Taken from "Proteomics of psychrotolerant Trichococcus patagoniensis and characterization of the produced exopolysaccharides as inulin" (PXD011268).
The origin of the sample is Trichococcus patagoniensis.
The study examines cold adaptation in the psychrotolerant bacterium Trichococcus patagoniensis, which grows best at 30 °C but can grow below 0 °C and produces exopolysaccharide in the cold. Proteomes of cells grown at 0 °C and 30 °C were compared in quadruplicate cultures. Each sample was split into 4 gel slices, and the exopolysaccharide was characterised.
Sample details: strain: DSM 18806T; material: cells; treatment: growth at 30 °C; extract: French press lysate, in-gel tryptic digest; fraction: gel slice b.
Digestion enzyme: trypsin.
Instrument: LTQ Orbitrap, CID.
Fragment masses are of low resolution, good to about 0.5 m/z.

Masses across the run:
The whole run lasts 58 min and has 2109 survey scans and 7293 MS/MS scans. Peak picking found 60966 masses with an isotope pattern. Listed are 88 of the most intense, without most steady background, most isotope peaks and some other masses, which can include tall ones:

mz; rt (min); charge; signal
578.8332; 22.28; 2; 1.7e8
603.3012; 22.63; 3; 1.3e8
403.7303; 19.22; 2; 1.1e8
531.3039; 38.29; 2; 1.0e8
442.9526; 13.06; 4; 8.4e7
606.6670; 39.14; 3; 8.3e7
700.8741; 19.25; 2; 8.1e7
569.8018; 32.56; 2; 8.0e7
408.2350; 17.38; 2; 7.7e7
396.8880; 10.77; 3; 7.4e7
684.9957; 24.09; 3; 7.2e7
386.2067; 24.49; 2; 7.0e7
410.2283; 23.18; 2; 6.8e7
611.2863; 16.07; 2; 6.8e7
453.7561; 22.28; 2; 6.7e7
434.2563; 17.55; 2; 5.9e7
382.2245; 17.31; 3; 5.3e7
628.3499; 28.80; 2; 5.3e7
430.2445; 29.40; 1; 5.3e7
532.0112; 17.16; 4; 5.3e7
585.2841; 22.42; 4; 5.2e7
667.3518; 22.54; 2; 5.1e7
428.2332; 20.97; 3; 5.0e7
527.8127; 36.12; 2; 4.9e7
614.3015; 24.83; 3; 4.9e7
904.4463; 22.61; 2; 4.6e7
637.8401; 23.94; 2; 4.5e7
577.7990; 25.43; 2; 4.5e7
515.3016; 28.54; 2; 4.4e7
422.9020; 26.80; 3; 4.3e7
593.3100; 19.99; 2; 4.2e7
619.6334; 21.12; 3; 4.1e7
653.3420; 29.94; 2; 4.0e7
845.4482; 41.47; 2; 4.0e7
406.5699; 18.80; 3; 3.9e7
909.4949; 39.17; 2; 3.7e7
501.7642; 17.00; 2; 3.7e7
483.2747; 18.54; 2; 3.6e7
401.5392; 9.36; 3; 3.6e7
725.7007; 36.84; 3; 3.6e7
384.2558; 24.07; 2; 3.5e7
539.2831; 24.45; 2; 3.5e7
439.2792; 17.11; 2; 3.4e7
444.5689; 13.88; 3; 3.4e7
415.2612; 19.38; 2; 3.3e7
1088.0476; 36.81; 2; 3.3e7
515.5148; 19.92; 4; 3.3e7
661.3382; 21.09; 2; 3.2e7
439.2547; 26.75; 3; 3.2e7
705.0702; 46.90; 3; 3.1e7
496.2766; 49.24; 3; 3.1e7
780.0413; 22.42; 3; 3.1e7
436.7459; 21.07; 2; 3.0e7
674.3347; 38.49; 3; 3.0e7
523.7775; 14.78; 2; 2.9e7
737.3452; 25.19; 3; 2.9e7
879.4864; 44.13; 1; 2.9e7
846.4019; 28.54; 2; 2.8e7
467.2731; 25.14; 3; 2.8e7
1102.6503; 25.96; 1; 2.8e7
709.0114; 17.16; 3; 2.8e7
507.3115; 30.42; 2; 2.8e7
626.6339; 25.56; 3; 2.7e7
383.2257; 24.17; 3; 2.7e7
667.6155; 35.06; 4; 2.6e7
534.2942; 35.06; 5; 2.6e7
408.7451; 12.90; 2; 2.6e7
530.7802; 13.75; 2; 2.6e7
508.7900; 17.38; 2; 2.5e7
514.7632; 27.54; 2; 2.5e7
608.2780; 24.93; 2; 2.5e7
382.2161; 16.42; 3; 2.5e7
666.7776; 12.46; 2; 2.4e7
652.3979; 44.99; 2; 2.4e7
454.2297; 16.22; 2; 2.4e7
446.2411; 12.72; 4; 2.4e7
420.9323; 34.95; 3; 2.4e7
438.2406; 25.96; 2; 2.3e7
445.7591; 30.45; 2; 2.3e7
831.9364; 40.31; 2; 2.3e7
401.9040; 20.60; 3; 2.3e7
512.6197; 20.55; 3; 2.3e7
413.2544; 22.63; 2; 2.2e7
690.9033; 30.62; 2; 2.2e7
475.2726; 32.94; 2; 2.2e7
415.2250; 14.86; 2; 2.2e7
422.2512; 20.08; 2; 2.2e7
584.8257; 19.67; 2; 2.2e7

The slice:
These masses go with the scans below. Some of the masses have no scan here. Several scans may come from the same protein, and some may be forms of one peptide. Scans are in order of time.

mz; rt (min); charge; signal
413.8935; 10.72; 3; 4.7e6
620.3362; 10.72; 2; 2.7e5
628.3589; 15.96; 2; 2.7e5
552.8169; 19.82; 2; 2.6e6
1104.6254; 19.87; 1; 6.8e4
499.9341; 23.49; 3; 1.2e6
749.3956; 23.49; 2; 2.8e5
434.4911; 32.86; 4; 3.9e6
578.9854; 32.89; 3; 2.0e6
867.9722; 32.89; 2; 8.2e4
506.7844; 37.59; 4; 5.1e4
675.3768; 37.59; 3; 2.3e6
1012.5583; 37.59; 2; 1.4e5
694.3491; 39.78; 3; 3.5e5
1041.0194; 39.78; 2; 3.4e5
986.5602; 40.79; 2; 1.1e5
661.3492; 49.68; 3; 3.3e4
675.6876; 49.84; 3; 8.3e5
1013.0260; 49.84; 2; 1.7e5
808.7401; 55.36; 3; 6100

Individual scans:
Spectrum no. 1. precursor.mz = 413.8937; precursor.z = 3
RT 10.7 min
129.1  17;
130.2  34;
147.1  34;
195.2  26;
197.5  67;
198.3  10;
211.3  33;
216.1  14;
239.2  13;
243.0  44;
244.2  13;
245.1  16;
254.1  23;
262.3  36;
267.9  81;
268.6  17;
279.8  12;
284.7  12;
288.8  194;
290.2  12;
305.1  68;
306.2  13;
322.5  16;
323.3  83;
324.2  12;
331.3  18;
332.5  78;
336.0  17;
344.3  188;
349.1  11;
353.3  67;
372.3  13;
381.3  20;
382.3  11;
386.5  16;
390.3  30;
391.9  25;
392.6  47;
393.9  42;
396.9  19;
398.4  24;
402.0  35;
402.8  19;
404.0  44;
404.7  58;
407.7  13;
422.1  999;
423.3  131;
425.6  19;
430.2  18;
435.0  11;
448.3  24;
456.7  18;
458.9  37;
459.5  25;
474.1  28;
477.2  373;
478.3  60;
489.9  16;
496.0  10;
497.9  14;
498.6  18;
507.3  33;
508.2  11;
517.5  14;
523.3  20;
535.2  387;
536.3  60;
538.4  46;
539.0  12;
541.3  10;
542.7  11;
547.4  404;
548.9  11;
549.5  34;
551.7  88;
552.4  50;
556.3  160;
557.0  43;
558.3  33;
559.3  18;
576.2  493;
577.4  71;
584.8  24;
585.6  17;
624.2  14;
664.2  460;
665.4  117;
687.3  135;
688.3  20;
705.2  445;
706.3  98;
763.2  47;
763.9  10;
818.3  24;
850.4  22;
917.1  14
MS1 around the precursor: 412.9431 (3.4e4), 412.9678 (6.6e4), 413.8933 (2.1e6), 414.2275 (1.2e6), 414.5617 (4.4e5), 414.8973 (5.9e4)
What each peak is: 147.1 is y1, 477.2 is y4, 576.2 is y5, 288.8 is y5++, 705.2 is y6, 353.3 is y6++, 818.3 is y7, 551.7 is y10++, 422.1 is b4, 535.2 is b5, 664.2 is b6, 332.5 is b6++, 850.4 is b8, 547.4 is b10++, 687.3 is y6-H2O, 344.3 is y6-H2O++, 267.9 is b5++ or y7-NH3+++, 478.3 is y4 M+1, 536.3 is b5 M+1, 665.4 is b6 M+1, 688.3 is y6-H2O M+1, 706.3 is y6 M+1
Ranked matches:
1) HGQVLEVSKDK, probability 99%
Protein: V-type ATP synthase beta chain (atpB, A0A2T5IRH0)

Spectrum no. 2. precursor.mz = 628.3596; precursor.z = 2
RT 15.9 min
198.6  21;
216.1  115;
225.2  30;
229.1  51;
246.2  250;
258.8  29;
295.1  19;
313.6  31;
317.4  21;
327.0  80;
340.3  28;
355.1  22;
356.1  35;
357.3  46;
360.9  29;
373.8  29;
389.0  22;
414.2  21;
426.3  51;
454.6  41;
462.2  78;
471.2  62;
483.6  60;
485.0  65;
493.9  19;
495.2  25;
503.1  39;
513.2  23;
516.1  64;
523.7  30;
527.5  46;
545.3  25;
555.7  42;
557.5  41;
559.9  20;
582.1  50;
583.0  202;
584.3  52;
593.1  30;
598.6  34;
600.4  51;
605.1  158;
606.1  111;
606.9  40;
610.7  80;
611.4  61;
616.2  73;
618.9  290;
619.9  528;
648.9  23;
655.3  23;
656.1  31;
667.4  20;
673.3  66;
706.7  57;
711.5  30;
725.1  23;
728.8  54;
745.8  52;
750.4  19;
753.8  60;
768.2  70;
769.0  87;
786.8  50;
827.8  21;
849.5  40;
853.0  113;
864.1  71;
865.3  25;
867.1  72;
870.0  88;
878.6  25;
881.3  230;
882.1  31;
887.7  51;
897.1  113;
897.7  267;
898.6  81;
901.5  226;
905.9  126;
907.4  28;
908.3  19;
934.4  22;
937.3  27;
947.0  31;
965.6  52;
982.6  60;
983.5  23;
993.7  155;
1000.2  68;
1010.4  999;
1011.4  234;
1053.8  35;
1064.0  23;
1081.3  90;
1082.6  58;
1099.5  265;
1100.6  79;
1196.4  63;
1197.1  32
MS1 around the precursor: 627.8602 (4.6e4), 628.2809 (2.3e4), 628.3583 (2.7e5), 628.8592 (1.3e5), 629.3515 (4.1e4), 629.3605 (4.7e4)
What each peak is: 246.2 is y2, 673.3 is y6, 901.5 is y8, 1099.5 is y10, 355.1 is b3, 583.0 is b5, 768.2 is b7, 881.3 is b8, 1010.4 is b9, 1081.3 is b10, 471.2 is y4-NH3, 750.4 is b7-H2O, 327.0 is a3, 1011.4 is b9 M+1, 1100.6 is y10 M+1
Ranked matches:
1) RVVVEQGIEAR, probability 99%
Protein: D-alanine--D-alanine ligase (ddl, A0A2T5IF54)

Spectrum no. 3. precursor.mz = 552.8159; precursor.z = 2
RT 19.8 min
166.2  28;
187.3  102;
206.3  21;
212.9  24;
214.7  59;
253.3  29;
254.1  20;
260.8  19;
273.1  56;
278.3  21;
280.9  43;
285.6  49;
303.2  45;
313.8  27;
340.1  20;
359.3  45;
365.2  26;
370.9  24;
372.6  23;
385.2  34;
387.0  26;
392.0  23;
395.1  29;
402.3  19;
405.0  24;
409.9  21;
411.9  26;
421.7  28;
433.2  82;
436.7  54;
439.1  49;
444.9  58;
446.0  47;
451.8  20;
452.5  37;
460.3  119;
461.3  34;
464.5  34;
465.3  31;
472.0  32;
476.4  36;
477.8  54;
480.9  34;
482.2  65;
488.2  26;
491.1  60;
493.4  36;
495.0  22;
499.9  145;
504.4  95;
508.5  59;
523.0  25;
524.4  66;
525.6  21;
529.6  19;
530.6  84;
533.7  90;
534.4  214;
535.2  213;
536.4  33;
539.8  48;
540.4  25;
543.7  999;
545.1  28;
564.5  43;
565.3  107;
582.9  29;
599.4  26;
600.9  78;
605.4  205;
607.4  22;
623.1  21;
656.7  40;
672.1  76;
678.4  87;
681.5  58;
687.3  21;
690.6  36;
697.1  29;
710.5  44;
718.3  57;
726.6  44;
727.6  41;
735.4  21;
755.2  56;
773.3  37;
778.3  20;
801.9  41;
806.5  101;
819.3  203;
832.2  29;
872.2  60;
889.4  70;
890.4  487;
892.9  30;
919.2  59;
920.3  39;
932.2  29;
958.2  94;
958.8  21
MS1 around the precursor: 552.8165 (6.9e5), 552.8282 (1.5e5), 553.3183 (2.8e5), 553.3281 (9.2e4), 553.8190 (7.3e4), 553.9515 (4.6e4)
What each peak is: 433.2 is y4, 605.4 is y6, 718.3 is y7, 819.3 is y8, 890.4 is y9, 387.0 is b4, 499.9 is b5, 773.3 is b8, 958.2 is b10, 482.2 is b5-H2O, 755.2 is b8-H2O, 543.7 is parent-H2O++
Ranked matches:
1) TLATLTATGQK, probability 99%
Protein: Acetylornithine aminotransferase (argD, A0A2T5IIL7)

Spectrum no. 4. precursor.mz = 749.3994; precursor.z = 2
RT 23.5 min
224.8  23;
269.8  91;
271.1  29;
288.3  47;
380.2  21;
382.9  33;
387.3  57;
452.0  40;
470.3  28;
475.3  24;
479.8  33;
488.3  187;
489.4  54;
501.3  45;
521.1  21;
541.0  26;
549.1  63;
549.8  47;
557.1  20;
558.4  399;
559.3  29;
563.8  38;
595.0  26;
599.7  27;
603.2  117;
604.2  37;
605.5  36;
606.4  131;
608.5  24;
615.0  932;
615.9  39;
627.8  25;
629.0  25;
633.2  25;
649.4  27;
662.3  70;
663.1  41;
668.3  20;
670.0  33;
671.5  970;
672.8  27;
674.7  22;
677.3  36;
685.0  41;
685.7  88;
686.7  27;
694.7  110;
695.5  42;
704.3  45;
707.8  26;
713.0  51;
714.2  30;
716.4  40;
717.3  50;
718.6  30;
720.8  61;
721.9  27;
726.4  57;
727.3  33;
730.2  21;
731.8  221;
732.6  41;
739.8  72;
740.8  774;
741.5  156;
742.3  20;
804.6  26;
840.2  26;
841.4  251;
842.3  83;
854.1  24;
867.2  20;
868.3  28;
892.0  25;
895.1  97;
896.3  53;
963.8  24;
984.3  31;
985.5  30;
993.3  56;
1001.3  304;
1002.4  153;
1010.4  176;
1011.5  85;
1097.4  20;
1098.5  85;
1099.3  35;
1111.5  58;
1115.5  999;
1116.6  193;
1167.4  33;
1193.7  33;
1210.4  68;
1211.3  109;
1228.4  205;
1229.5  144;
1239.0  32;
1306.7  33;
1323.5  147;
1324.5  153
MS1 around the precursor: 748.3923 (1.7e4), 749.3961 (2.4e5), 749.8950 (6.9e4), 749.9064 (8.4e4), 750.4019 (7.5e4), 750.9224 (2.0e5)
What each peak is: 387.3 is y3, 488.3 is y4, 603.2 is y5, 841.4 is y7, 1001.3 is y8, 1115.5 is y9, 558.4 is y9++, 1228.4 is y10, 615.0 is y10++, 671.5 is y11++, 895.1 is b8, 1010.4 is b9, 1111.5 is b10, 1323.5 is b12, 271.1 is y2-NH3, 984.3 is y8-NH3, 1097.4 is y9-H2O, 1211.3 is y10-NH3, 1324.5 is y11-NH3, 993.3 is b9-NH3, 489.4 is y4 M+1, 604.2 is y5 M+1, 842.3 is y7 M+1, 896.3 is b8 M+1, 1002.4 is y8 M+1, 1011.5 is b9 M+1, 1116.6 is y9 M+1, 1229.5 is y10 M+1
Ranked matches:
1) GVIINC(cam)THDTVLR, probability 99%
Protein: Acetylornithine aminotransferase (argD, A0A2T5IIL7)

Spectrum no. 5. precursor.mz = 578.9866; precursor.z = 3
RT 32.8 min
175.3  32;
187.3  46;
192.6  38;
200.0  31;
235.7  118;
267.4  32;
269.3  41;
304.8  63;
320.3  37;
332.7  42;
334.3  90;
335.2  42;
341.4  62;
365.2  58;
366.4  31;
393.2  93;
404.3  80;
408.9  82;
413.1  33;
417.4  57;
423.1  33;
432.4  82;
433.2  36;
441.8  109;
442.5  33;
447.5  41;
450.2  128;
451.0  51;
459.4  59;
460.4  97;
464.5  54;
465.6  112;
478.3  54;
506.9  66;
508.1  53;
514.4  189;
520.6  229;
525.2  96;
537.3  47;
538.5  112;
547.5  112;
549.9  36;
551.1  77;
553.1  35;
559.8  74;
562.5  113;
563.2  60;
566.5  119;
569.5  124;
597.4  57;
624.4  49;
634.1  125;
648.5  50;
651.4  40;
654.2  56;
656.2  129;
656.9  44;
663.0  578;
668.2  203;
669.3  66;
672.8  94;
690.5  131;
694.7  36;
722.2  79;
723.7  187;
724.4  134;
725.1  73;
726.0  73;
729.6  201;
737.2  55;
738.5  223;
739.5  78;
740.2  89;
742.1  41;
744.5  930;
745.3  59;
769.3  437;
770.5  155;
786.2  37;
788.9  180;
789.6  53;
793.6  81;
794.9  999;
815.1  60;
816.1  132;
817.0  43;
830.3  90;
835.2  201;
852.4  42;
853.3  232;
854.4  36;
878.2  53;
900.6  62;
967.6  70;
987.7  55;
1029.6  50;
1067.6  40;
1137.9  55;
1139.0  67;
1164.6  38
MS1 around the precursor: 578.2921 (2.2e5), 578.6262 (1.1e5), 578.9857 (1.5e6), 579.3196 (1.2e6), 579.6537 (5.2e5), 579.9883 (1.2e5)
What each peak is: 668.2 is y6, 769.3 is y7, 441.8 is y8++, 656.2 is y12++, 724.4 is y13++, 788.9 is y14++, 740.2 is b7, 853.3 is b8, 569.5 is b11++, 738.5 is b14++, 794.9 is b15++, 722.2 is b7-H2O, 835.2 is b8-H2O, 525.2 is b10-H2O++, 672.8 is b13-H2O++, 669.3 is y6 M+1, 770.5 is y7 M+1, 854.4 is b8 M+1
Ranked matches:
1) SAEHDISILTAHSIIK, probability 99%
Protein: D-alanine--D-alanine ligase (ddl, A0A2T5IF54)

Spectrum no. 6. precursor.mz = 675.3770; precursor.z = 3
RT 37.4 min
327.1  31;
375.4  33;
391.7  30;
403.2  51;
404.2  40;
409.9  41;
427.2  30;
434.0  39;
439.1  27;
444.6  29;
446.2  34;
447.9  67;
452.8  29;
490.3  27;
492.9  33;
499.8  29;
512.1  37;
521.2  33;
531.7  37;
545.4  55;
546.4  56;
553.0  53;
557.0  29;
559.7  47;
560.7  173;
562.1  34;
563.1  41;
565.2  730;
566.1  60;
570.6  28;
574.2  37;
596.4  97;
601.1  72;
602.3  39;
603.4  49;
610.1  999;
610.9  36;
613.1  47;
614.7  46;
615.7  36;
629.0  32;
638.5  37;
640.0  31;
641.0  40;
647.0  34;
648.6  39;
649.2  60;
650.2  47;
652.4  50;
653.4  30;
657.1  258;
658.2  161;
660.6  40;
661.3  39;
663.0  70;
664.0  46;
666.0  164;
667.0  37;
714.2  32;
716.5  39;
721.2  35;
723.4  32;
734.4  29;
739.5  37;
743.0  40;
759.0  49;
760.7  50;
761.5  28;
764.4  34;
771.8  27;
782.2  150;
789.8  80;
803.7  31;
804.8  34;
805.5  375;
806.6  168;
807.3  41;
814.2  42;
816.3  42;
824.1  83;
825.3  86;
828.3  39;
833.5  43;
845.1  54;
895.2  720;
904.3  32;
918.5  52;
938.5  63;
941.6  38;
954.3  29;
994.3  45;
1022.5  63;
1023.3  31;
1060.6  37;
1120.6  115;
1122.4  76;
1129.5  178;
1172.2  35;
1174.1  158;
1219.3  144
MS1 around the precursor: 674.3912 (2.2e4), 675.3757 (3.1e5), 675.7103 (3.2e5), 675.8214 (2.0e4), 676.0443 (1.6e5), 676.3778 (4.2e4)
What each peak is: 446.2 is y4, 805.5 is y7, 904.3 is y8, 1129.5 is y10, 565.2 is y10++, 782.2 is b7, 895.2 is b8, 1120.6 is b10, 560.7 is b10++, 1219.3 is b11, 610.1 is b11++, 789.8 is b14++, 825.3 is b15++, 806.6 is y7 M+1
Ranked matches:
1) HLFQQAGLPQVPYVAVTR, probability 99%
Protein: D-alanine--D-alanine ligase (ddl, A0A2T5IF54)

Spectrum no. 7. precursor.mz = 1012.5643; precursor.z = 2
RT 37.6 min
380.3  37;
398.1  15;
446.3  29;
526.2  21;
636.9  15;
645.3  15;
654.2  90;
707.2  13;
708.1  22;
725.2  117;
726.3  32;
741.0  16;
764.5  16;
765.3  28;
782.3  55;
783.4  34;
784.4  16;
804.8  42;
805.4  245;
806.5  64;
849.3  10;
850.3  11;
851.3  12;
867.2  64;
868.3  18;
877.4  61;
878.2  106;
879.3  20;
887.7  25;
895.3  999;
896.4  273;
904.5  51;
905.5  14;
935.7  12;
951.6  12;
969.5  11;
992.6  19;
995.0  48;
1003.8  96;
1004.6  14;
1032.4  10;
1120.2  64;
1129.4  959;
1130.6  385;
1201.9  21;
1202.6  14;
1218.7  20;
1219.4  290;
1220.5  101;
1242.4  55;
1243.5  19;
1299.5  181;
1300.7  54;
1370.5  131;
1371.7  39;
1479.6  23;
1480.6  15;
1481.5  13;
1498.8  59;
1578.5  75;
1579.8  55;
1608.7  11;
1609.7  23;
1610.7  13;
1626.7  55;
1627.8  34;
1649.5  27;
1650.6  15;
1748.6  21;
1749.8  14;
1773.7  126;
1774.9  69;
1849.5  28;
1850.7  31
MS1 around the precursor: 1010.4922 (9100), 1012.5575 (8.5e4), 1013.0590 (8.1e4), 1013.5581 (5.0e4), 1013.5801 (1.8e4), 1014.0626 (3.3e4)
Same neutral mass as scan 6, at another charge and at about the same time. The peaks in common include that scan's b7, b8, b11 and y10.
What each peak is: 1129.4 is y10, 1242.4 is y11, 1299.5 is y12, 1370.5 is y13, 1626.7 is y15, 1773.7 is y16, 526.2 is b4, 654.2 is b5, 725.2 is b6, 782.3 is b7, 895.3 is b8, 1219.4 is b11, 1479.6 is b13, 1578.5 is b14, 1649.5 is b15, 1748.6 is b16, 1609.7 is y15-NH3, 804.8 is y15-H2O++, 877.4 is b8-H2O, 878.2 is b8-NH3, 867.2 is a8, 805.4 is y7 or y15-NH3++, 726.3 is b6 M+1, 783.4 is b7 M+1, 879.3 is b8-NH3 M+1, 896.4 is b8 M+1, 1130.6 is y10 M+1, 1220.5 is b11 M+1, 1243.5 is y11 M+1, 1300.7 is y12 M+1, 1371.7 is y13 M+1, 1610.7 is y15-NH3 M+1, 1627.8 is y15 M+1, 1650.6 is b15 M+1, 1749.8 is b16 M+1, 1774.9 is y16 M+1
Ranked matches:
1) HLFQQAGLPQVPYVAVTR, probability 99%
Protein: D-alanine--D-alanine ligase (ddl, A0A2T5IF54)

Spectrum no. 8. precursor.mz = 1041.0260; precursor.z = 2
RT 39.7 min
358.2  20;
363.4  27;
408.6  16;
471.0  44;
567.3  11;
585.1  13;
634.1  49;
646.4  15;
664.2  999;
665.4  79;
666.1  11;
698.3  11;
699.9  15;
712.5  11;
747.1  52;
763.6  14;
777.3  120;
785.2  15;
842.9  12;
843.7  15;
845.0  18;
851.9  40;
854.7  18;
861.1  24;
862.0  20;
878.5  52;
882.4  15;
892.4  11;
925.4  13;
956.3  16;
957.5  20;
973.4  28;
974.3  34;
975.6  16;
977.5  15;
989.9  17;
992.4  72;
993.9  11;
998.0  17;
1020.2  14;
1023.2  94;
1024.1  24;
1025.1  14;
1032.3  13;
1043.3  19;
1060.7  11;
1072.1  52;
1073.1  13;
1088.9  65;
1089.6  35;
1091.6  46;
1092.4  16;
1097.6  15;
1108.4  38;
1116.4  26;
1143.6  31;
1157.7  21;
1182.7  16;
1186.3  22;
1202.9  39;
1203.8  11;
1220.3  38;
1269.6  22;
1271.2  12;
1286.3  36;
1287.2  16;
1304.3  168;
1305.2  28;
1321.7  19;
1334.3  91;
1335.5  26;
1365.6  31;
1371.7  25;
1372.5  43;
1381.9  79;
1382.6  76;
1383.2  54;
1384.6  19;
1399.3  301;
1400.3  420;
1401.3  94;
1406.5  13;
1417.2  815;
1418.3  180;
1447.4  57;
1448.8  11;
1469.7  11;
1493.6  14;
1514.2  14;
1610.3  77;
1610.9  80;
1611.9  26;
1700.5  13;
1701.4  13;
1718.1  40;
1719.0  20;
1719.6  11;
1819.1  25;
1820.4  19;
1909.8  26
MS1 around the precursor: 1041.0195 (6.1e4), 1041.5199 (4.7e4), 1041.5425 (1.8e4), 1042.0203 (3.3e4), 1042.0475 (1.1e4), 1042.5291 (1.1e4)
What each peak is: 664.2 is y6, 777.3 is y7, 878.5 is y8, 992.4 is y9, 1091.6 is y10, 1220.3 is y11, 1334.3 is y12, 1447.4 is y13, 471.0 is b4, 634.1 is b5, 747.1 is b6, 1089.6 is b9, 1304.3 is b11, 974.3 is y9-H2O, 973.4 is b8-NH3, 1186.3 is b10-NH3, 1286.3 is b11-H2O, 1092.4 is y10 M+1, 1287.2 is b11-H2O M+1, 1305.2 is b11 M+1, 1335.5 is y12 M+1
Ranked matches:
1) NNEIYINEVNTLPGFTSR, probability 99%
Protein: D-alanine--D-alanine ligase (ddl, A0A2T5IF54)

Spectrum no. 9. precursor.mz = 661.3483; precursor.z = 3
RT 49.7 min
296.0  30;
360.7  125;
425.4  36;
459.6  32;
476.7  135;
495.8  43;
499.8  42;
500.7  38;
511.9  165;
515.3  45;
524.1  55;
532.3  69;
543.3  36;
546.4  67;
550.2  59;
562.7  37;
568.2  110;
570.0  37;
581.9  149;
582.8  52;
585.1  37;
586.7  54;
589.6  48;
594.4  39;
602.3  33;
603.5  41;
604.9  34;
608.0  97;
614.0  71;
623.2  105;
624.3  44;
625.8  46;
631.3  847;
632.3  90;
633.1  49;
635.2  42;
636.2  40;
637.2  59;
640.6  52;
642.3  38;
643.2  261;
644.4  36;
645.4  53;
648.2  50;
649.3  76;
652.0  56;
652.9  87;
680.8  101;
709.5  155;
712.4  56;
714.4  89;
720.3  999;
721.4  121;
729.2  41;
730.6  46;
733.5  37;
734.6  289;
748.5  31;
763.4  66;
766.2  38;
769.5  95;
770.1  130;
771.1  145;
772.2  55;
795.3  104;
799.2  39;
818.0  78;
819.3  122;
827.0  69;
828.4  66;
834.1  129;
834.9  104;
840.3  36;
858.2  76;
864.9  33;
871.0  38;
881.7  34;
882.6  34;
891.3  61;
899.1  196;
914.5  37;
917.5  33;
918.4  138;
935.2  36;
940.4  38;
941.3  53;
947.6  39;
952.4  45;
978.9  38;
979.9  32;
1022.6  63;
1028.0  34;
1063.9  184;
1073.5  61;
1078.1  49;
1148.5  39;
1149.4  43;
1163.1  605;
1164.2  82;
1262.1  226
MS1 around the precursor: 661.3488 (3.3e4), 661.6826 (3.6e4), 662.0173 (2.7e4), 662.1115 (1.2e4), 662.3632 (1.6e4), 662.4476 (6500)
What each peak is: 623.2 is y5, 720.3 is y6, 360.7 is y6++, 819.3 is y7, 918.4 is y8, 459.6 is y8++, 899.1 is y14++, 935.2 is b7, 581.9 is b9++, 631.3 is b10++, 680.8 is b11++, 624.3 is y5 M+1, 721.4 is y6 M+1
Ranked matches:
1) AIYFNYYEVVPVYITK, probability 99%
Protein: D-alanine--D-alanine ligase (ddl, A0A2T5IF54)

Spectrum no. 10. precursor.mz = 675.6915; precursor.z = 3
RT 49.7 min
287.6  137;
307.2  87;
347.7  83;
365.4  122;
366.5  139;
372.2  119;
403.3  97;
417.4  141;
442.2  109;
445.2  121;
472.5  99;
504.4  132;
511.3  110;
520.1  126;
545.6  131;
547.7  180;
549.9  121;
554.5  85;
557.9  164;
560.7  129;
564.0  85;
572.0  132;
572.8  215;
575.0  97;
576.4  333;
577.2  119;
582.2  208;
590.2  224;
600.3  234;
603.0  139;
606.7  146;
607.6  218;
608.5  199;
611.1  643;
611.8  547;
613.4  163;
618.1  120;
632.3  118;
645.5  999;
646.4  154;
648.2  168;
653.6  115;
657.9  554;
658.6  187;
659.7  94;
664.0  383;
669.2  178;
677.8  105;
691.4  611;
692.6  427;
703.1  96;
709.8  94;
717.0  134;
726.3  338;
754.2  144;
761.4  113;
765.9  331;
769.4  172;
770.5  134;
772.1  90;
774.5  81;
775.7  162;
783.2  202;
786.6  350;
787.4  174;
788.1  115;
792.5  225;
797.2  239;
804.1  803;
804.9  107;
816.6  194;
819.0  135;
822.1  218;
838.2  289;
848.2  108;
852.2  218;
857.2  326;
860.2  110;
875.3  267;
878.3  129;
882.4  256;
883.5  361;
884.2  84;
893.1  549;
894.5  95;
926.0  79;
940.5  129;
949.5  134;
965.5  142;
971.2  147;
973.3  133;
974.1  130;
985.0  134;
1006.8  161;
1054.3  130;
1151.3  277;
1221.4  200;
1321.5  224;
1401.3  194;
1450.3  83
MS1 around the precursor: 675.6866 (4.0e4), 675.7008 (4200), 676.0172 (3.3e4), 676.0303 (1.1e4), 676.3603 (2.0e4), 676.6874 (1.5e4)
What each peak is: 590.2 is b5, 797.2 is b15++, 882.4 is b17++, 926.0 is b18++, 883.5 is y17-H2O++, 611.1 is y12++ or b11++, 691.4 is y7 or b6, 754.2 is y15++ or b14++, 804.1 is y8 or b7, 875.3 is y9 or b8, 1221.4 is y12 or b11
Ranked matches:
1) LQNYATIAFQALDGSGLSR, probability 90%
Protein: D-alanine--D-alanine ligase (ddl, A0A2T5IF54)

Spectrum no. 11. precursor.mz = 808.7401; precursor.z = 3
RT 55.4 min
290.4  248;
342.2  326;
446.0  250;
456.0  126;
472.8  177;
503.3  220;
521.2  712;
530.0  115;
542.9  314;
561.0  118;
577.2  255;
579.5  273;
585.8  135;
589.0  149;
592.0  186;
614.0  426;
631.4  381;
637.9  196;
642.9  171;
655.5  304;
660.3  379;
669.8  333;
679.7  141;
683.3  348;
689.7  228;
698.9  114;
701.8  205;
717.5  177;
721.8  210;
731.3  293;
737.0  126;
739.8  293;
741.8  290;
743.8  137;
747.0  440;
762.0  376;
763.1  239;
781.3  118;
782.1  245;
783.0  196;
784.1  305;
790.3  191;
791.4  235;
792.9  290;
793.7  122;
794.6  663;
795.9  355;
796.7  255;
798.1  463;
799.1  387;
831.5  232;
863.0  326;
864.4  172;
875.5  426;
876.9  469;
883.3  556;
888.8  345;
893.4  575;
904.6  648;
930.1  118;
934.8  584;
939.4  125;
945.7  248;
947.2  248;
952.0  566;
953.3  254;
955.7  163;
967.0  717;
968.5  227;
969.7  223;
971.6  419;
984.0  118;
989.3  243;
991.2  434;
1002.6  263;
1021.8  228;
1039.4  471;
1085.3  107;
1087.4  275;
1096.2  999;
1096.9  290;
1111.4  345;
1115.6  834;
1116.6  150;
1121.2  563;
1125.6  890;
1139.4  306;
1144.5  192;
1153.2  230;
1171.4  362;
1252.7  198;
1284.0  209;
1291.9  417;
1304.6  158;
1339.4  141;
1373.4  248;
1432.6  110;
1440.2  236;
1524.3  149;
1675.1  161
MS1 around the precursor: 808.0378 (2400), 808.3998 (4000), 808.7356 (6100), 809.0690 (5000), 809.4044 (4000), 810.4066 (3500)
What each peak is: 521.2 is y5, 1139.4 is y10, 1252.7 is y11, 683.3 is y12++, 739.8 is y13++, 655.5 is y17+++, 530.0 is b9++, 642.9 is b11++, 952.0 is b16++, 1002.6 is b17++, 1096.9 is b19++, 503.3 is y5-H2O
Ranked matches:
1) ALC(cam)DEKDILLIFDEVQTGMGR at M+1, probability 99%
Protein: Acetylornithine aminotransferase (argD, A0A2T5IIL7)

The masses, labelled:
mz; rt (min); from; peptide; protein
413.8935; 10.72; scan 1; HGQVLEVSKDK; atpB
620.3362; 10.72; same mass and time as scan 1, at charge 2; HGQVLEVSKDK; atpB
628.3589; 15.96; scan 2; RVVVEQGIEAR; ddl
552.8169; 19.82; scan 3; TLATLTATGQK; argD
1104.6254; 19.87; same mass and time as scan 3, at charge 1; TLATLTATGQK; argD
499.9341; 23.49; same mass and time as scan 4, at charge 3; GVIINC(cam)THDTVLR; argD
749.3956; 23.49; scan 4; GVIINC(cam)THDTVLR; argD
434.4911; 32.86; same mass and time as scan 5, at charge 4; SAEHDISILTAHSIIK; ddl
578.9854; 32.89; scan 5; SAEHDISILTAHSIIK; ddl
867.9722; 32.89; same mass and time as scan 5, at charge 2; SAEHDISILTAHSIIK; ddl
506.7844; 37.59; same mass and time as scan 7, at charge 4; HLFQQAGLPQVPYVAVTR; ddl
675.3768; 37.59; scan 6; HLFQQAGLPQVPYVAVTR; ddl
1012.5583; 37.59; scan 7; HLFQQAGLPQVPYVAVTR; ddl
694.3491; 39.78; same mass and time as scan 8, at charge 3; NNEIYINEVNTLPGFTSR; ddl
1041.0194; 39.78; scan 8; NNEIYINEVNTLPGFTSR; ddl
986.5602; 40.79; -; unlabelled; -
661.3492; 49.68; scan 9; AIYFNYYEVVPVYITK; ddl
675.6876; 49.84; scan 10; LQNYATIAFQALDGSGLSR; ddl
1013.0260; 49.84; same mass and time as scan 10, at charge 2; LQNYATIAFQALDGSGLSR; ddl
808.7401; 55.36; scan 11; ALC(cam)DEKDILLIFDEVQTGMGR at M+1; argD

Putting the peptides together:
- Scans 2, 5, 6, 7, 8, 9 and 10: 6 peptides of D-alanine--D-alanine ligase (ddl, A0A2T5IF54). These scans cover residues 11-42, 141-158, 215-225, 279-297 and 305-322 of its 361 residues.
- Scans 3, 4 and 11: 3 peptides of Acetylornithine aminotransferase (argD, A0A2T5IIL7). These scans cover residues 142-152, 211-231 and 358-370 of its 398 residues.